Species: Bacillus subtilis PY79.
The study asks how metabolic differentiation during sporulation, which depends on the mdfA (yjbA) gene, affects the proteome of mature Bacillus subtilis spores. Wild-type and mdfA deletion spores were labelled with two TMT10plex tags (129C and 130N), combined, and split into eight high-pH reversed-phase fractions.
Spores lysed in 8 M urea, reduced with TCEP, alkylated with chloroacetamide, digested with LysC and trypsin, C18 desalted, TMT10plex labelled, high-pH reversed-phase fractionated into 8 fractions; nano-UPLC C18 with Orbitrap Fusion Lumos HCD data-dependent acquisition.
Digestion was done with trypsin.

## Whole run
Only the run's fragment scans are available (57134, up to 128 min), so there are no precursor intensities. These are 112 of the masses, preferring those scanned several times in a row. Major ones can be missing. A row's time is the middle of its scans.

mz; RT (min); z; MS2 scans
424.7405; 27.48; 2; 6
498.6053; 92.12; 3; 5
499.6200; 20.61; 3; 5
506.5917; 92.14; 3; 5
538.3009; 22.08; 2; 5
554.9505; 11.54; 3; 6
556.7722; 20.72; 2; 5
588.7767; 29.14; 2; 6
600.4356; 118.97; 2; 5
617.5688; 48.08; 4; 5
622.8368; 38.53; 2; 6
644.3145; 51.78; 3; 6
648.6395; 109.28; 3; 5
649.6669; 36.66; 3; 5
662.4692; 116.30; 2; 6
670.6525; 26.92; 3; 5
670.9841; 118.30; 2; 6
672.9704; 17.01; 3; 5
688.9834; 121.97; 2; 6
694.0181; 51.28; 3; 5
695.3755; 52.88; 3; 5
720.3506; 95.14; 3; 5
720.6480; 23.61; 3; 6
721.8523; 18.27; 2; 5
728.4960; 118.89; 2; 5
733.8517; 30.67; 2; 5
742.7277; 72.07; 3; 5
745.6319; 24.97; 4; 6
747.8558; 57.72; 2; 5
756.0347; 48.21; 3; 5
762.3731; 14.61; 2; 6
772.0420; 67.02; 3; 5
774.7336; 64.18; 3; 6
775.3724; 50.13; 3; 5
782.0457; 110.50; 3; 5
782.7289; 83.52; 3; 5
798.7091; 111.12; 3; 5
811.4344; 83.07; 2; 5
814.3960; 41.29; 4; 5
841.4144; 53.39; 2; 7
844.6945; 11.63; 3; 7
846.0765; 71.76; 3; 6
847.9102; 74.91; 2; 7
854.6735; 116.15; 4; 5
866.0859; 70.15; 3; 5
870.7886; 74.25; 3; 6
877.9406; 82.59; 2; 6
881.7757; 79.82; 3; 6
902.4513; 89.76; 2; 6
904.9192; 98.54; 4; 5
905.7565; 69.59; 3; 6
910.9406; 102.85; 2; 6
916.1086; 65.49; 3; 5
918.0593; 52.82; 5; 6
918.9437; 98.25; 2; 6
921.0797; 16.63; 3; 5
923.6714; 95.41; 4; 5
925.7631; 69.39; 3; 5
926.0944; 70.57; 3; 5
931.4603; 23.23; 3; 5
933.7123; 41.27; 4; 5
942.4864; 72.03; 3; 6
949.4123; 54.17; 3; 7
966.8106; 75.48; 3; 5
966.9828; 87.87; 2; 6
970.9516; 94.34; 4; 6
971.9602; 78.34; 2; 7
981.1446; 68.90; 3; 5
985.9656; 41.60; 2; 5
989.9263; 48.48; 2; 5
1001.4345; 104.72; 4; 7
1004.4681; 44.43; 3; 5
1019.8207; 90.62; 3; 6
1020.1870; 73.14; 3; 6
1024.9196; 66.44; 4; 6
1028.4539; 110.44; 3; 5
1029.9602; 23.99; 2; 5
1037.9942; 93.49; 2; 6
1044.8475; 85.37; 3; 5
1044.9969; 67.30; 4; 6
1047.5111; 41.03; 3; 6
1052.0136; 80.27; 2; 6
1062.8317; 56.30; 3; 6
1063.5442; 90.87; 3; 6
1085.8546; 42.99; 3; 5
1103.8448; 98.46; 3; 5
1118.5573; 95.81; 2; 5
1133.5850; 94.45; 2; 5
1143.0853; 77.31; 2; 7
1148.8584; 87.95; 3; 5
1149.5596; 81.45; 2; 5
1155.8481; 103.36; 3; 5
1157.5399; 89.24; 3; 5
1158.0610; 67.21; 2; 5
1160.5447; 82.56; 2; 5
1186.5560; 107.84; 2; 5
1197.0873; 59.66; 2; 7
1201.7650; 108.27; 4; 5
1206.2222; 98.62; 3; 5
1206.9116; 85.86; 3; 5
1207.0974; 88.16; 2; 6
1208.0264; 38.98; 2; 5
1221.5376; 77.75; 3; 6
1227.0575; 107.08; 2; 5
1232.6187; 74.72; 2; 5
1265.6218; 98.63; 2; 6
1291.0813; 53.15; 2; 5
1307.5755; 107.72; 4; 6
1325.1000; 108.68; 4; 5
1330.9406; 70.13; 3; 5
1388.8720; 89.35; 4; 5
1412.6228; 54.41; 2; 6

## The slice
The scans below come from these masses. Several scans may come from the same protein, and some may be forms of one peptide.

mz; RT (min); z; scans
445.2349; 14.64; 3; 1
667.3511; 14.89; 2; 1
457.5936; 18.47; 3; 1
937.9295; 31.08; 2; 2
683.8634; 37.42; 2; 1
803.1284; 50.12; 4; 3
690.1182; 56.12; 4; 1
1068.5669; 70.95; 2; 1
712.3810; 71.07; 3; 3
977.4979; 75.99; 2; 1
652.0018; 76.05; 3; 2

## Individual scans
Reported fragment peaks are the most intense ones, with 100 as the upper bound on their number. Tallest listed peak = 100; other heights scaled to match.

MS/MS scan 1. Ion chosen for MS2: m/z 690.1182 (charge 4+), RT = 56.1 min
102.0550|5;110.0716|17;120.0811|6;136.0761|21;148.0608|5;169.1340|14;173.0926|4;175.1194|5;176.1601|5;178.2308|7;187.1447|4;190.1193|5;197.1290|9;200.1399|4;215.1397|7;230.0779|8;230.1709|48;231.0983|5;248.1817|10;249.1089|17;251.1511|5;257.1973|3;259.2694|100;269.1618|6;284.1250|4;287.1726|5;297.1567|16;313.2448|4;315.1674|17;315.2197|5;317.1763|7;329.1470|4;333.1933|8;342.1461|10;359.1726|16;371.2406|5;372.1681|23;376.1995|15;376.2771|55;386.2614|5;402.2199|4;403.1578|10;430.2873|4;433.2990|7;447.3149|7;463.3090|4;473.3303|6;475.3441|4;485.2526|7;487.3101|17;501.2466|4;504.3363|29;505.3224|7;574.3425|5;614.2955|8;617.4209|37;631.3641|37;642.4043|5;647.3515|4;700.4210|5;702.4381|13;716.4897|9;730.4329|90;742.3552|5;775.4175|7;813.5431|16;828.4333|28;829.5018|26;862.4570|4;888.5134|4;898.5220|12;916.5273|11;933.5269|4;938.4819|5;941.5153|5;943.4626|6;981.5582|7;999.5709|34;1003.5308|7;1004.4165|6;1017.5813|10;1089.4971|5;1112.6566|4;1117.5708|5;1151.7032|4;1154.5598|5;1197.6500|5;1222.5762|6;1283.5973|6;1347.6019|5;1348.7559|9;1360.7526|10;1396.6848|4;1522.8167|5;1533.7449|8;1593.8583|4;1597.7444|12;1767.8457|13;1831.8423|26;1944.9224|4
Ion assignments: 102.0550 imm E | 110.0716 imm H | 136.0761 imm Y | 230.1709 tag ion | 372.1681 b3 | 376.2771 y1 | 485.2526 b4 | 487.3101 y2-NH3 | 504.3363 y2 | 614.2955 b5 | 617.4209 y3 | 716.4897 y4 | 742.3552 b6 | 813.5431 y5 | 828.4333 int(PK(tmt)EED) | 941.5153 int(PK(tmt)EEDI) | 1004.4165 b8 | 1767.8457 b13-CH4SO | 1831.8423 b13 | 1944.9224 b14
Candidate peptides:
- YAHLEQM(ox)DPK(tmt)EEDIPVLQK(tmt): 99%
Source protein: Uncharacterized protein YpgR (ypgR, P54169)

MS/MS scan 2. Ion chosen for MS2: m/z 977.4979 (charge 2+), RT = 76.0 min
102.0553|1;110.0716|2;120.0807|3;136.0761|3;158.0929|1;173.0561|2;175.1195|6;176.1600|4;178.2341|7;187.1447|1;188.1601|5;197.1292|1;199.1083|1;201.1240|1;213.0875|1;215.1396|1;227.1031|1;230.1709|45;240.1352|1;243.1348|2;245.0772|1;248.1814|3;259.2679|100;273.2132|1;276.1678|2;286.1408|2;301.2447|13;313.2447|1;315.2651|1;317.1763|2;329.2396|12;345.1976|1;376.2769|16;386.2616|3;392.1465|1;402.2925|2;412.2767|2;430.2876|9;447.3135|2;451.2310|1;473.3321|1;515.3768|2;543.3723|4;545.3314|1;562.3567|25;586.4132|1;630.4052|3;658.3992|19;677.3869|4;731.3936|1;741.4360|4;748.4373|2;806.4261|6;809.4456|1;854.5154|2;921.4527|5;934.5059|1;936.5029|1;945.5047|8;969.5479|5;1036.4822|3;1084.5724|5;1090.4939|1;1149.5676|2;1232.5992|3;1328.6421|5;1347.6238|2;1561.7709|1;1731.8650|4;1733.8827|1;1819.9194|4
Ion assignments: 102.0553 imm E | 230.1709 tag ion | 301.2447 a1 | 329.2396 b1 | 376.2769 y1 | 402.2925 a2 | 412.2767 b2-H2O | 430.2876 b2 | 515.3768 a3 | 543.3723 b3 | 545.3314 y2-NH3 | 562.3567 y2 | 630.4052 a4 | 658.3992 b4 | 677.3869 y3 | 741.4360 b5-CH4SO | 806.4261 y4 | 854.5154 b6-CH4SO | 921.4527 y5 | 945.5047 prec-CH4SO^2+ | 969.5479 b7-CH4SO | 1036.4822 y6 | 1084.5724 b8-CH4SO | 1149.5676 y7 | 1232.5992 y8-CH4SO | 1328.6421 b10-CH4SO | 1347.6238 y9-CH4SO | 1561.7709 y11-CH4SO
Candidate peptides:
- (tmt)-VTLDM(ox)LDDEDWK(tmt): 99%
Source protein: Uncharacterized protein YpgR (ypgR, P54169)

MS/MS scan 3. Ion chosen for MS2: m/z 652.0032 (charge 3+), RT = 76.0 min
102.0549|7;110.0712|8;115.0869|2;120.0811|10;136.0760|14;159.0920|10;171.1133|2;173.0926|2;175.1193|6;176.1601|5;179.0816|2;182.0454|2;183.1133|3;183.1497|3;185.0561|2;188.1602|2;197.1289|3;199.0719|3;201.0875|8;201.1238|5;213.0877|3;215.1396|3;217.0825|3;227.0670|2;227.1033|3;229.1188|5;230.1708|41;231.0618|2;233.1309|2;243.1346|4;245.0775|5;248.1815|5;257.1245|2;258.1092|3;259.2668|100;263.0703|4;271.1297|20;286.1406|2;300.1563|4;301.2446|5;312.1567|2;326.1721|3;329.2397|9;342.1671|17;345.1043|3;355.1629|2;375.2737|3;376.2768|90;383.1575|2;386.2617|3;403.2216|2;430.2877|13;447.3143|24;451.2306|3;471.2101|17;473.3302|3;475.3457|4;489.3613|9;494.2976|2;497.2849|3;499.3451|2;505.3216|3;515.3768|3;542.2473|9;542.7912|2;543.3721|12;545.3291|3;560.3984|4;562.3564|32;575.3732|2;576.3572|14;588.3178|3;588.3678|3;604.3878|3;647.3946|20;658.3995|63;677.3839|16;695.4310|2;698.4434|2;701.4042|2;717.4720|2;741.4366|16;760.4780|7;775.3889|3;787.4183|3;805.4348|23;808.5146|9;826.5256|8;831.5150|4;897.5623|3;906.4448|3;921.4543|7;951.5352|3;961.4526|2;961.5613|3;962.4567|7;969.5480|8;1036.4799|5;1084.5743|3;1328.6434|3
Same neutral mass as scan 2, at another charge and at about the same time. The peaks in common include scan 2's b2, b3, b4, y1, y2, y3, y5 and y6.
Ion assignments: 102.0549 imm E | 159.0920 imm W | 230.1708 tag ion | 301.2446 a1 | 329.2397 b1 | 376.2768 y1 | 430.2877 b2 | 515.3768 a3 | 543.3721 b3 | 545.3291 y2-NH3 | 562.3564 y2 | 658.3995 b4 | 677.3839 y3 | 741.4366 b5-CH4SO | 787.4183 b5-H2O | 805.4348 b5 | 921.4543 y5 | 969.5480 b7-CH4SO | 1036.4799 y6 | 1084.5743 b8-CH4SO | 1328.6434 b10-CH4SO
Candidate peptides:
- (tmt)-VTLDM(ox)LDDEDWK(tmt): 99%
Source protein: Uncharacterized protein YpgR (ypgR, P54169)

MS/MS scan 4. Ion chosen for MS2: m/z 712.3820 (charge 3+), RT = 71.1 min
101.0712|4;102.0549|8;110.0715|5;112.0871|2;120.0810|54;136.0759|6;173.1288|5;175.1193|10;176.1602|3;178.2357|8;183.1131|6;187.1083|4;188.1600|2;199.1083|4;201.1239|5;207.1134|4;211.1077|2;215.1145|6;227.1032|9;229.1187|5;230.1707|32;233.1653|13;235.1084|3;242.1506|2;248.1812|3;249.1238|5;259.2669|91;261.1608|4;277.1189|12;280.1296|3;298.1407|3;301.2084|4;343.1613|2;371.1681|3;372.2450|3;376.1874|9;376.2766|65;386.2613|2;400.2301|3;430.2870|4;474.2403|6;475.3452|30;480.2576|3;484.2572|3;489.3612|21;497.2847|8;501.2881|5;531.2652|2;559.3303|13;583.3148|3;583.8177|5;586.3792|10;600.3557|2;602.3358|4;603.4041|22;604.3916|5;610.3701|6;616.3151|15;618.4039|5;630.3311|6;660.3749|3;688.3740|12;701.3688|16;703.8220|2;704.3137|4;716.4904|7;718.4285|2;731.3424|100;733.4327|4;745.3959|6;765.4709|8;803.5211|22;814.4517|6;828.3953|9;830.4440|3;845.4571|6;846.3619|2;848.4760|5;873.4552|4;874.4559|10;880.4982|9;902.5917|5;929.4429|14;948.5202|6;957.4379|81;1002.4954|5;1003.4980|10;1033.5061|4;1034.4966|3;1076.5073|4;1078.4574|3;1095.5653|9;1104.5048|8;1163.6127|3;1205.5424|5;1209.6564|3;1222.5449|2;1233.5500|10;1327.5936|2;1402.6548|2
Ion assignments: 101.0712 imm Q | 102.0549 imm E | 120.0810 imm F | 173.1288 int(SL-CO) | 183.1131 int(SL-H2O) | 187.1083 int(VS) | 199.1083 int(PE-CO) | 201.1239 int(SL) | 211.1077 int(EV-H2O) | 227.1032 int(PE) | 229.1187 int(EV) | 230.1707 tag ion | 242.1506 int(LQ) | 249.1238 int(EF-CO) | 277.1189 int(EF) | 301.2084 b1 | 372.2450 b2 | 376.1874 int(FEV) | 376.2766 y1 | 475.3452 y2 | 501.2881 b3 | 586.3792 y3-NH3 | 603.4041 y3 | 616.3151 b4 | 716.4904 y4 | 731.3424 b5 | 803.5211 y5 | 828.3953 b6 | 902.5917 y6 | 929.4429 a7 | 957.4379 b7 | 1076.5073 a8 | 1104.5048 b8 | 1233.5500 b9
Candidate peptides:
- (tmt)-AAEDDPEFEVSLQVK(tmt): 99%
Source protein: Uncharacterized protein YpgR (ypgR, P54169)

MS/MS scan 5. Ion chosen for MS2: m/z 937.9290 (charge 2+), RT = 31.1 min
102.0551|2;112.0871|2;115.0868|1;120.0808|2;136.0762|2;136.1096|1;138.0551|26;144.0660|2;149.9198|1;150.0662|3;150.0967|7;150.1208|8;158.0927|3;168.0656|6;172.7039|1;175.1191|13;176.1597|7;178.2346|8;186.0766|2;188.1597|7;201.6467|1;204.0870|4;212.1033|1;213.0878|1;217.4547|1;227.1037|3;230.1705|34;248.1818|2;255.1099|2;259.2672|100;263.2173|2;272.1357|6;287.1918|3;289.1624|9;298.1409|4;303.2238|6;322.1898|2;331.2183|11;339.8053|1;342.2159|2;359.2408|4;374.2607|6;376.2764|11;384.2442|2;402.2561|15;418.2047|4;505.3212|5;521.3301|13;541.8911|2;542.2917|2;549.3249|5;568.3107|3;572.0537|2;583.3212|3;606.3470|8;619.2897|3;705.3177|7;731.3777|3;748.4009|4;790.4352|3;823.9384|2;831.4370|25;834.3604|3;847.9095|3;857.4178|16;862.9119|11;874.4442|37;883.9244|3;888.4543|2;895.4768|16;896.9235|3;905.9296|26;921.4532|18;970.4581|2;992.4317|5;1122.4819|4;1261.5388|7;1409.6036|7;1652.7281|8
Ion assignments: 102.0551 imm E | 112.0871 imm R-NH3 | 120.0808 imm F | 158.0927 y1-NH3 | 175.1191 y1 | 230.1705 tag ion | 272.1357 y2-NH3 | 289.1624 y2 | 303.2238 a1 | 331.2183 b1 | 374.2607 a2 | 384.2442 b2-H2O | 402.2561 b2 | 418.2047 y3 | 521.3301 a3 | 549.3249 b3 | 606.3470 b4 | 705.3177 y6 | 834.3604 y7 | 992.4317 y9 | 1261.5388 y12-CH4SO
Candidate peptides:
- (tmt)-TAFGM(ox)ESAESAEENR picked at isotope +1: 99%
Source protein: Uncharacterized protein YpgR (ypgR, P54169)

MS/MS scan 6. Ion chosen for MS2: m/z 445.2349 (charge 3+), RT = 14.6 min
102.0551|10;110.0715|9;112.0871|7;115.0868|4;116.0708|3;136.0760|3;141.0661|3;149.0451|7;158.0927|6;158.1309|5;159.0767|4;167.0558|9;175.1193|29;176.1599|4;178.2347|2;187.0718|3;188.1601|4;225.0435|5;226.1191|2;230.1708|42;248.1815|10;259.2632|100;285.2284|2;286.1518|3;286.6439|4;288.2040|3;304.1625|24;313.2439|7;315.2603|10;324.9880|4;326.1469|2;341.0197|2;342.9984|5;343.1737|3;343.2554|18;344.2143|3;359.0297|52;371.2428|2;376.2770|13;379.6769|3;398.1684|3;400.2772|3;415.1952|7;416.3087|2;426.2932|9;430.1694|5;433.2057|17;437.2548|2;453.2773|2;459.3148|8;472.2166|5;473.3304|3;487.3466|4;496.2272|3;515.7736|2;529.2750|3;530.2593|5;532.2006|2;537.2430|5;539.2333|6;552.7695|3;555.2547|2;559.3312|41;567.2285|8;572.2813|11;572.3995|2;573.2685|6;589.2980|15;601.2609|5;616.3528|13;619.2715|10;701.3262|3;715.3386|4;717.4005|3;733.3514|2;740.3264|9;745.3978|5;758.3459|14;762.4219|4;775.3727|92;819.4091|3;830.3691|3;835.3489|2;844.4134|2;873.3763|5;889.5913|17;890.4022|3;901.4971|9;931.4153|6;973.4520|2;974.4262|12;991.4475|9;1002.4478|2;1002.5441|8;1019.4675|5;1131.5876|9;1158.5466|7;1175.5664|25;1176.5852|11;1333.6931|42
Ion assignments: 102.0551 imm E | 112.0871 imm R-NH3 | 158.0927 y1-NH3 | 175.1193 y1 | 230.1708 tag ion | 286.1518 y2-H2O | 286.6439 y4-NH3^2+ | 304.1625 y2 | 315.2603 a1 | 343.1737 int(GER) | 343.2554 b1 | 379.6769 y6-NH3^2+ | 415.1952 y3-H2O | 416.3087 a2 | 426.2932 b2-H2O | 433.2057 y3 | 472.2166 int(GERE) | 496.2272 y8^2+ | 515.7736 b7^2+ | 559.3312 b3 | 572.2813 y4-NH3 | 616.3528 b4 | 701.3262 y5-NH3 | 717.4005 a5 | 745.3978 b5 | 758.3459 y6-NH3 | 775.3727 y6 | 873.3763 y7-NH3 | 890.4022 y7 | 901.4971 b6 | 974.4262 y8-NH3 | 991.4475 y8 | 1333.6931 prec
Candidate peptides:
- (tmt)-LTDGEREER: 99%
Source protein: Uncharacterized protein YpgR (ypgR, P54169)

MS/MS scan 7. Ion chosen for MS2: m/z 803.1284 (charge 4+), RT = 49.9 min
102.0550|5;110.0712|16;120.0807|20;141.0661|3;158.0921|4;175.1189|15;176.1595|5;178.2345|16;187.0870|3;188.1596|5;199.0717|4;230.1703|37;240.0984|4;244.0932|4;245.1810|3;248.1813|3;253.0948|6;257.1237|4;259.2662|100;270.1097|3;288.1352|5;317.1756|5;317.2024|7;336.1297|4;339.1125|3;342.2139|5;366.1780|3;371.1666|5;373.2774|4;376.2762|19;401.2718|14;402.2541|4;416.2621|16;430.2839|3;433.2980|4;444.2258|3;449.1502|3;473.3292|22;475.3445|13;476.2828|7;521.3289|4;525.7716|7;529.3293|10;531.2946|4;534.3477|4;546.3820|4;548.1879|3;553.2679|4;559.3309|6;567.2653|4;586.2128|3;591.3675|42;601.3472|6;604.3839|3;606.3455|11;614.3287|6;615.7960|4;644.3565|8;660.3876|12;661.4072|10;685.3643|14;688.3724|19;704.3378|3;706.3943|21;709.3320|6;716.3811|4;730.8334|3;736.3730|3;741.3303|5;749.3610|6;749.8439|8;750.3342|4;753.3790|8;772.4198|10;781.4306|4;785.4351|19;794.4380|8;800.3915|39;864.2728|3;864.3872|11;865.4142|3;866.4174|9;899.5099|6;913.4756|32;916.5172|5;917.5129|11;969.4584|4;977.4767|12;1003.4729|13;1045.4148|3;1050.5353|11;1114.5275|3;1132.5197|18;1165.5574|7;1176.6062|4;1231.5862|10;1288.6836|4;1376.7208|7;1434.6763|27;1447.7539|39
Ion assignments: 102.0550 imm E | 120.0807 imm F | 230.1703 tag ion | 376.2762 y1 | 402.2541 b2 | 475.3445 y2 | 521.3289 a3 | 604.3839 y3 | 606.3455 b4 | 661.4072 y4 | 753.3790 b5 | 969.4584 b7 | 977.4767 y15^2+
Candidate peptides:
- (tmt)-TAFGM(ox)ESAESAEENRSDQESFGEVK(tmt): 90%
Source protein: Uncharacterized protein YpgR (ypgR, P54169)

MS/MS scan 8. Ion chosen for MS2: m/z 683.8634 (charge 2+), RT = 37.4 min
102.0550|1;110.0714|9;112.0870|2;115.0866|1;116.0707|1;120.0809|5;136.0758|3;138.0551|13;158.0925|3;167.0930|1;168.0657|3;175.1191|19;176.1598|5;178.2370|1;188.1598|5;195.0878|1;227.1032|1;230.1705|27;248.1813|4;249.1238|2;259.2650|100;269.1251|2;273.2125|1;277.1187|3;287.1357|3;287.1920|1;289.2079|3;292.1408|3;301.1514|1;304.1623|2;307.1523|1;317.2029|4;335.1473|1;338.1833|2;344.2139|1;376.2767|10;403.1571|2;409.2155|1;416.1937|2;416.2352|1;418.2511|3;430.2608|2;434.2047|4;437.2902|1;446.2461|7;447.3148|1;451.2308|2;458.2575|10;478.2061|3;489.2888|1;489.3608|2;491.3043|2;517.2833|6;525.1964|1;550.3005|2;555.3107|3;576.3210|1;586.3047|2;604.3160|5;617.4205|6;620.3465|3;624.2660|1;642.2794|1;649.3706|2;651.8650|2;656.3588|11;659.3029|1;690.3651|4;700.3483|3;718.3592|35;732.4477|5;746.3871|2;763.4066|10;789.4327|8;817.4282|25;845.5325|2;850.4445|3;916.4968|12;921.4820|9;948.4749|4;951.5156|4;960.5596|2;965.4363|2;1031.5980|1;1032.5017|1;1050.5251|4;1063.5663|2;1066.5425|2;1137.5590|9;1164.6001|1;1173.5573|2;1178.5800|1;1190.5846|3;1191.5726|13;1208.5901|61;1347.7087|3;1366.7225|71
Ion assignments: 102.0550 imm E | 112.0870 imm R-NH3 | 120.0809 imm F | 158.0925 y1-NH3 | 175.1191 y1 | 230.1705 tag ion | 287.1357 y2-NH3 | 289.2079 a1 | 301.1514 int(SNV) | 304.1623 y2 | 317.2029 b1 | 418.2511 a2 | 434.2047 y3-NH3 | 446.2461 b2 | 451.2308 y3 | 489.2888 a3 | 517.2833 b3 | 550.3005 y4 | 576.3210 a4 | 586.3047 b4-H2O | 604.3160 b4 | 649.3706 y5 | 690.3651 a5 | 700.3483 b5-H2O | 718.3592 b5 | 746.3871 y6-NH3 | 763.4066 y6 | 789.4327 a6 | 817.4282 b6 | 850.4445 y7 | 916.4968 b7 | 921.4820 y8 | 1050.5251 y9 | 1063.5663 b8 | 1366.7225 prec
Candidate peptides:
- (tmt)-SEASNVVFER: 99%
Source protein: Uncharacterized protein YpgR (ypgR, P54169)

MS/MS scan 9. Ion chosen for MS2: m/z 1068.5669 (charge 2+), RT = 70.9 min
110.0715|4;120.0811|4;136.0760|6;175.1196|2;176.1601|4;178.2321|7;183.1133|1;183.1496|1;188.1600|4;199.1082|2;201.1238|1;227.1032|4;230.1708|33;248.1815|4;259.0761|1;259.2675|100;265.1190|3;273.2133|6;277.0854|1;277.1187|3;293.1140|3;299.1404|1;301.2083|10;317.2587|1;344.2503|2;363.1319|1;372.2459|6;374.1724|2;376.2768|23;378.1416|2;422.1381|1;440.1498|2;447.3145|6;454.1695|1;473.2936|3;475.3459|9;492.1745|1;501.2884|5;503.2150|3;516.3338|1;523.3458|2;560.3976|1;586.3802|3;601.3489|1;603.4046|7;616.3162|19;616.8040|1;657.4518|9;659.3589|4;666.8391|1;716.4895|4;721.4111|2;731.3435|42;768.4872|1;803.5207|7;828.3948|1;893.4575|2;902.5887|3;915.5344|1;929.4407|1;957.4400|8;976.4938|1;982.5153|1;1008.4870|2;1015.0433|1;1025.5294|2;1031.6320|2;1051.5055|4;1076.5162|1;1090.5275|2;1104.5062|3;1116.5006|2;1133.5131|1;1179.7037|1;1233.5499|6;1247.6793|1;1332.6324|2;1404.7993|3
Ion assignments: 120.0811 imm F | 183.1133 int(SL-H2O) | 199.1082 int(PE-CO) | 201.1238 int(SL) | 227.1032 int(PE) | 230.1708 tag ion | 273.2133 a1 | 277.1187 int(EF) | 301.2083 b1 | 344.2503 a2 | 372.2459 b2 | 374.1724 int(PEF) | 376.2768 y1 | 473.2936 a3 | 475.3459 y2 | 501.2884 b3 | 503.2150 int(PEFE) | 586.3802 y3-NH3 | 603.4046 y3 | 616.3162 b4 | 716.4895 y4 | 731.3435 b5 | 803.5207 y5 | 828.3948 b6 | 902.5887 y6 | 929.4407 a7 | 957.4400 b7 | 1031.6320 y7 | 1076.5162 a8 | 1104.5062 b8 | 1233.5499 b9 | 1404.7993 y10
Candidate peptides:
- (tmt)-AAEDDPEFEVSLQVK(tmt) picked at isotope +1: 99%
Source protein: Uncharacterized protein YpgR (ypgR, P54169)

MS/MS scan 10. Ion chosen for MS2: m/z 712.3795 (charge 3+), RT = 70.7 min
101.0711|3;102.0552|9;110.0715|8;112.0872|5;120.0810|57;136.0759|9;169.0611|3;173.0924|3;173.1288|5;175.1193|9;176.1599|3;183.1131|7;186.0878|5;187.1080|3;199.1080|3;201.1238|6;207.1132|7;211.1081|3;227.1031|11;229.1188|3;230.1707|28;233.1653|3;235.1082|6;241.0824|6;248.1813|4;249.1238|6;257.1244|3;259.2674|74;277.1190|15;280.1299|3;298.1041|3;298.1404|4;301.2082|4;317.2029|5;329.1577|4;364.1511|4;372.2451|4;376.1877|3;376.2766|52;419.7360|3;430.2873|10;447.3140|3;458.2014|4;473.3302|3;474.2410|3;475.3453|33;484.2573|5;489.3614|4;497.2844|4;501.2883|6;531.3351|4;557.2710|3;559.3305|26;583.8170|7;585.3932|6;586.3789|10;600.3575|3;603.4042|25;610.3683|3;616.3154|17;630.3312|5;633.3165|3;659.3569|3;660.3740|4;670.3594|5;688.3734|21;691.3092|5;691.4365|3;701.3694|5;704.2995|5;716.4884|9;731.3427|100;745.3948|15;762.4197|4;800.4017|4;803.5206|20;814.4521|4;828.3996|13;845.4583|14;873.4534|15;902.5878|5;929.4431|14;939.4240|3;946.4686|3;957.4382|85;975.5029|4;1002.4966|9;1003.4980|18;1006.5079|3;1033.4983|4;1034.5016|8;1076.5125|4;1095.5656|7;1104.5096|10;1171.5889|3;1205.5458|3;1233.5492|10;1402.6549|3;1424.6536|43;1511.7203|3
The same precursor as scan 4 and at about the same time. Recurring here: that scan's b8, b9, y1, y2, y3, y4, y5 and y6.
Ion assignments: 101.0711 imm Q | 102.0552 imm E | 120.0810 imm F | 173.1288 int(SL-CO) | 183.1131 int(SL-H2O) | 187.1080 int(VS) | 199.1080 int(PE-CO) | 201.1238 int(SL) | 211.1081 int(EV-H2O) | 227.1031 int(PE) | 229.1188 int(EV) | 230.1707 tag ion | 249.1238 int(EF-CO) | 277.1190 int(EF) | 301.2082 b1 | 372.2451 b2 | 376.1877 int(FEV) | 376.2766 y1 | 475.3453 y2 | 501.2883 b3 | 585.3932 y3-H2O | 586.3789 y3-NH3 | 603.4042 y3 | 616.3154 b4 | 716.4884 y4 | 731.3427 b5 | 800.4017 a6 | 803.5206 y5 | 828.3996 b6 | 873.4534 y13-H2O^2+ | 902.5878 y6 | 929.4431 a7 | 939.4240 b7-H2O | 957.4382 b7 | 1076.5125 a8 | 1104.5096 b8 | 1233.5492 b9
Candidate peptides:
- (tmt)-AAEDDPEFEVSLQVK(tmt): 99%
Source protein: Uncharacterized protein YpgR (ypgR, P54169)

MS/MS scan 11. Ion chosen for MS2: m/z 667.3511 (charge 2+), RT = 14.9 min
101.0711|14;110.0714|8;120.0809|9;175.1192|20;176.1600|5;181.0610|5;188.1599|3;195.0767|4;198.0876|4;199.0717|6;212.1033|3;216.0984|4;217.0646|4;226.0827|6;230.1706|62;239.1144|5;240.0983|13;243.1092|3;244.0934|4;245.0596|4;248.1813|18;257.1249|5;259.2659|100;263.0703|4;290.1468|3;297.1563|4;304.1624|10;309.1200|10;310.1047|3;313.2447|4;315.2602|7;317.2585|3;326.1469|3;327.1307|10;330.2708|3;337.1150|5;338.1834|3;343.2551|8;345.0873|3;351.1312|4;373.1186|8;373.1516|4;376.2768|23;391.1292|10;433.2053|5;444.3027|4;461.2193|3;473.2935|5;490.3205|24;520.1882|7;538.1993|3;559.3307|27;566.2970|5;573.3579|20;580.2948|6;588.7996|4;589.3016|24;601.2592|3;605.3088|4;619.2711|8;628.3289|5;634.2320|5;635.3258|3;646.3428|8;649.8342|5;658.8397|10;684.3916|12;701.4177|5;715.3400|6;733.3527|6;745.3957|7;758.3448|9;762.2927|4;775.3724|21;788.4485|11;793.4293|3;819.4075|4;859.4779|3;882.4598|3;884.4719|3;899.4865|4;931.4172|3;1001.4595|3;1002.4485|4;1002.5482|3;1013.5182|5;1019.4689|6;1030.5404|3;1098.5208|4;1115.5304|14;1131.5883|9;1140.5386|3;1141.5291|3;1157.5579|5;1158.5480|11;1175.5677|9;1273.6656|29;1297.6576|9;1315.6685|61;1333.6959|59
Same neutral mass as scan 6, at another charge and at about the same time. Recurring here: scan 6's b1, b3, b5, y1, y2, y3 and y6.
Ion assignments: 175.1192 y1 | 230.1706 tag ion | 304.1624 y2 | 315.2602 a1 | 343.2551 b1 | 433.2053 y3 | 444.3027 b2 | 559.3307 b3 | 580.2948 b8^2+ | 589.3016 y4 | 658.8397 prec-NH3^2+ | 745.3957 b5 | 758.3448 y6-NH3 | 775.3724 y6 | 884.4719 b6-NH3 | 1002.5482 a7 | 1013.5182 b7-NH3 | 1030.5404 b7 | 1333.6959 prec
Candidate peptides:
- (tmt)-LTDGEREER: 99%
Source protein: Uncharacterized protein YpgR (ypgR, P54169)

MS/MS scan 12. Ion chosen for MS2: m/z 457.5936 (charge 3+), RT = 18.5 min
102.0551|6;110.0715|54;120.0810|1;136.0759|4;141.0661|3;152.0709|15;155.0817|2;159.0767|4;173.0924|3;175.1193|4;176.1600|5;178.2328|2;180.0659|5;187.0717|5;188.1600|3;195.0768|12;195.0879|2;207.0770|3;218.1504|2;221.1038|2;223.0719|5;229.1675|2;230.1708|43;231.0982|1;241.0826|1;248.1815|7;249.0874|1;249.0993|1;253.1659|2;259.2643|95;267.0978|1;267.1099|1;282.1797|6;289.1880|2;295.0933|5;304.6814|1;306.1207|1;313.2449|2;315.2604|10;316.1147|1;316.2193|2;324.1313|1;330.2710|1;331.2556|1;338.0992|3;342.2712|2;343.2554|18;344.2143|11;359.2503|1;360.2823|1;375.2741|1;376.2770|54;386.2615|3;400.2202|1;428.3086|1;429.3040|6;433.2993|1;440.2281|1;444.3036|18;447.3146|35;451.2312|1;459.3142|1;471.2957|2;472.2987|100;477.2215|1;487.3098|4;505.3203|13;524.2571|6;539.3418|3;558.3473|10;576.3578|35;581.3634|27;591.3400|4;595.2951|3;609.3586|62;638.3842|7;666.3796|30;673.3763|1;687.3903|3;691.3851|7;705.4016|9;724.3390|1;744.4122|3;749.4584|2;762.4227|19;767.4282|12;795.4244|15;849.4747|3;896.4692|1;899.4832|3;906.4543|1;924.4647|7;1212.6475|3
Ion assignments: 102.0551 imm E | 110.0715 imm H | 159.0767 int(GE-CO) | 187.0717 int(GE) | 195.0879 int(HG) | 230.1708 tag ion | 249.0993 int(EH-H2O) | 267.1099 int(EH) | 306.1207 int(EHG-H2O) | 315.2604 a1 | 316.1147 int(GEE) | 324.1313 int(EHG) | 343.2554 b1 | 359.2503 y1-NH3 | 376.2770 y1 | 429.3040 y2-H2O | 444.3036 a2 | 447.3146 y2 | 472.2987 b2 | 558.3473 y3-H2O | 576.3578 y3 | 581.3634 a3 | 609.3586 b3 | 638.3842 a4 | 666.3796 b4 | 687.3903 y4-H2O | 705.4016 y4 | 744.4122 y5-H2O | 762.4227 y5 | 767.4282 a5 | 795.4244 b5 | 896.4692 a6 | 899.4832 y6 | 906.4543 b6-H2O | 924.4647 b6
Candidate peptides:
- (tmt)-IEHGEEAK(tmt): 99%
Source protein: Uncharacterized protein YpgR (ypgR, P54169)

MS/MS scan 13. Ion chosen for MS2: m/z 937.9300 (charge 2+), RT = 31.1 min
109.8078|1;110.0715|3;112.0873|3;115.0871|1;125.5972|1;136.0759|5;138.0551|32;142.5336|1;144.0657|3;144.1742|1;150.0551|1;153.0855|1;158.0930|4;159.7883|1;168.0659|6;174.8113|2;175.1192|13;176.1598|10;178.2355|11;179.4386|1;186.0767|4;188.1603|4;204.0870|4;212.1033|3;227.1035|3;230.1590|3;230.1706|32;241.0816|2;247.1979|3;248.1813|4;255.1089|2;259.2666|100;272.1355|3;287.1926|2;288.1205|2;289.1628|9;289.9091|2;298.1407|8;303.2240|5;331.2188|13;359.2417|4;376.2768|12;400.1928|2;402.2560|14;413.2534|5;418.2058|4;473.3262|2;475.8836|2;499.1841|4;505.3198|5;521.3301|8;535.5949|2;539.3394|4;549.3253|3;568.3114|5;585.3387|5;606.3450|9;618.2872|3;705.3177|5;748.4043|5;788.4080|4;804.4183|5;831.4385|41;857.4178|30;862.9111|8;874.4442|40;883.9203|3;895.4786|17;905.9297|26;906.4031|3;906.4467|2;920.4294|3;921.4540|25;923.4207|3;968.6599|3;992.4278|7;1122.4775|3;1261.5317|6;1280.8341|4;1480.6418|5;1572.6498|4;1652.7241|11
Ion assignments: 112.0873 imm R-NH3 | 158.0930 y1-NH3 | 175.1192 y1 | 230.1706 tag ion | 272.1355 y2-NH3 | 289.1628 y2 | 303.2240 a1 | 331.2188 b1 | 400.1928 y3-H2O | 402.2560 b2 | 418.2058 y3 | 521.3301 a3 | 549.3253 b3 | 606.3450 b4 | 618.2872 y5 | 705.3177 y6 | 992.4278 y9 | 1261.5317 y12-CH4SO
Candidate peptides:
- (tmt)-TAFGM(ox)ESAESAEENR picked at isotope +1: 99%
Source protein: Uncharacterized protein YpgR (ypgR, P54169)

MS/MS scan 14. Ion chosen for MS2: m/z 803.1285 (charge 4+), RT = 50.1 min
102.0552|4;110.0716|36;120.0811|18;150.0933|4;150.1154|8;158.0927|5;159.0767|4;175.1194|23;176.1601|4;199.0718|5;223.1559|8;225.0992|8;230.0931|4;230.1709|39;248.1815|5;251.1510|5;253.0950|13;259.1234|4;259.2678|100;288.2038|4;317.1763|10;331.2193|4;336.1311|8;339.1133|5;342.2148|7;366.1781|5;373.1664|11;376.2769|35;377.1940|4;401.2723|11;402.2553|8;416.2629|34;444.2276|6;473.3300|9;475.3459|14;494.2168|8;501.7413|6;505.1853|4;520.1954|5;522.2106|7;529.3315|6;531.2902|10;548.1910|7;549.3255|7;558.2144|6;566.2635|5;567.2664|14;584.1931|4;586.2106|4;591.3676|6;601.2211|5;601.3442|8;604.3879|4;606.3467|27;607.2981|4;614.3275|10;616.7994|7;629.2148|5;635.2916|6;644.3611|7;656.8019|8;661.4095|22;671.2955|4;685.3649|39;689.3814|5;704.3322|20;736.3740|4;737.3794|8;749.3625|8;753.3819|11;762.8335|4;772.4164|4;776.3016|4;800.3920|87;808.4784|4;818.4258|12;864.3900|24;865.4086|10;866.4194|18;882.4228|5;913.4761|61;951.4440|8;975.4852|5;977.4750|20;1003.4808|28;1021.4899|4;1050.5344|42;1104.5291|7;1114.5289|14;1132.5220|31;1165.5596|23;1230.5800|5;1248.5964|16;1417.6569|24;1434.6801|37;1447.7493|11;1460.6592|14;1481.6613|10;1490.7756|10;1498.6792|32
The same precursor as scan 7 and at about the same time. Recurring here: that scan's b2, b4, b5, y1, y2, y3, y4 and y15^2+.
Ion assignments: 102.0552 imm E | 120.0811 imm F | 230.1709 tag ion | 331.2193 b1 | 376.2769 y1 | 402.2553 b2 | 475.3459 y2 | 549.3255 b3 | 604.3879 y3 | 606.3467 b4 | 661.4095 y4 | 689.3814 b5-CH4SO | 753.3819 b5 | 808.4784 y5 | 818.4258 b6-CH4SO | 882.4228 b6 | 951.4440 b7-H2O | 977.4750 y15^2+
Candidate peptides:
- (tmt)-TAFGM(ox)ESAESAEENRSDQESFGEVK(tmt): 90%
Source protein: Uncharacterized protein YpgR (ypgR, P54169)

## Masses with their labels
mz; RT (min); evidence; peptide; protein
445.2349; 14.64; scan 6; (tmt)-LTDGEREER; ypgR
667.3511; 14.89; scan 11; (tmt)-LTDGEREER; ypgR
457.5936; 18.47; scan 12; (tmt)-IEHGEEAK(tmt); ypgR
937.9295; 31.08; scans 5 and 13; (tmt)-TAFGM(ox)ESAESAEENR picked at isotope +1; ypgR
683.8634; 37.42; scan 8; (tmt)-SEASNVVFER; ypgR
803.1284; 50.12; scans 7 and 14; (tmt)-TAFGM(ox)ESAESAEENRSDQESFGEVK(tmt); ypgR
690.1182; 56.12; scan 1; YAHLEQM(ox)DPK(tmt)EEDIPVLQK(tmt); ypgR
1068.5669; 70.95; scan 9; (tmt)-AAEDDPEFEVSLQVK(tmt) picked at isotope +1; ypgR
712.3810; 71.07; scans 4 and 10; (tmt)-AAEDDPEFEVSLQVK(tmt); ypgR
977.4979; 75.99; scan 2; (tmt)-VTLDM(ox)LDDEDWK(tmt); ypgR
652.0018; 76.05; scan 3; (tmt)-VTLDM(ox)LDDEDWK(tmt); ypgR

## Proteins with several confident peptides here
- Scans 1, 2, 3, 4, 5, 6, 7, 8, 9, 10, 11, 12, 13 and 14: 8 peptides of Uncharacterized protein YpgR (ypgR, P54169). These scans cover residues 81-105, 120-128, 144-153, 210-221, 224-242, 335-349 and 355-362 of its 377 residues.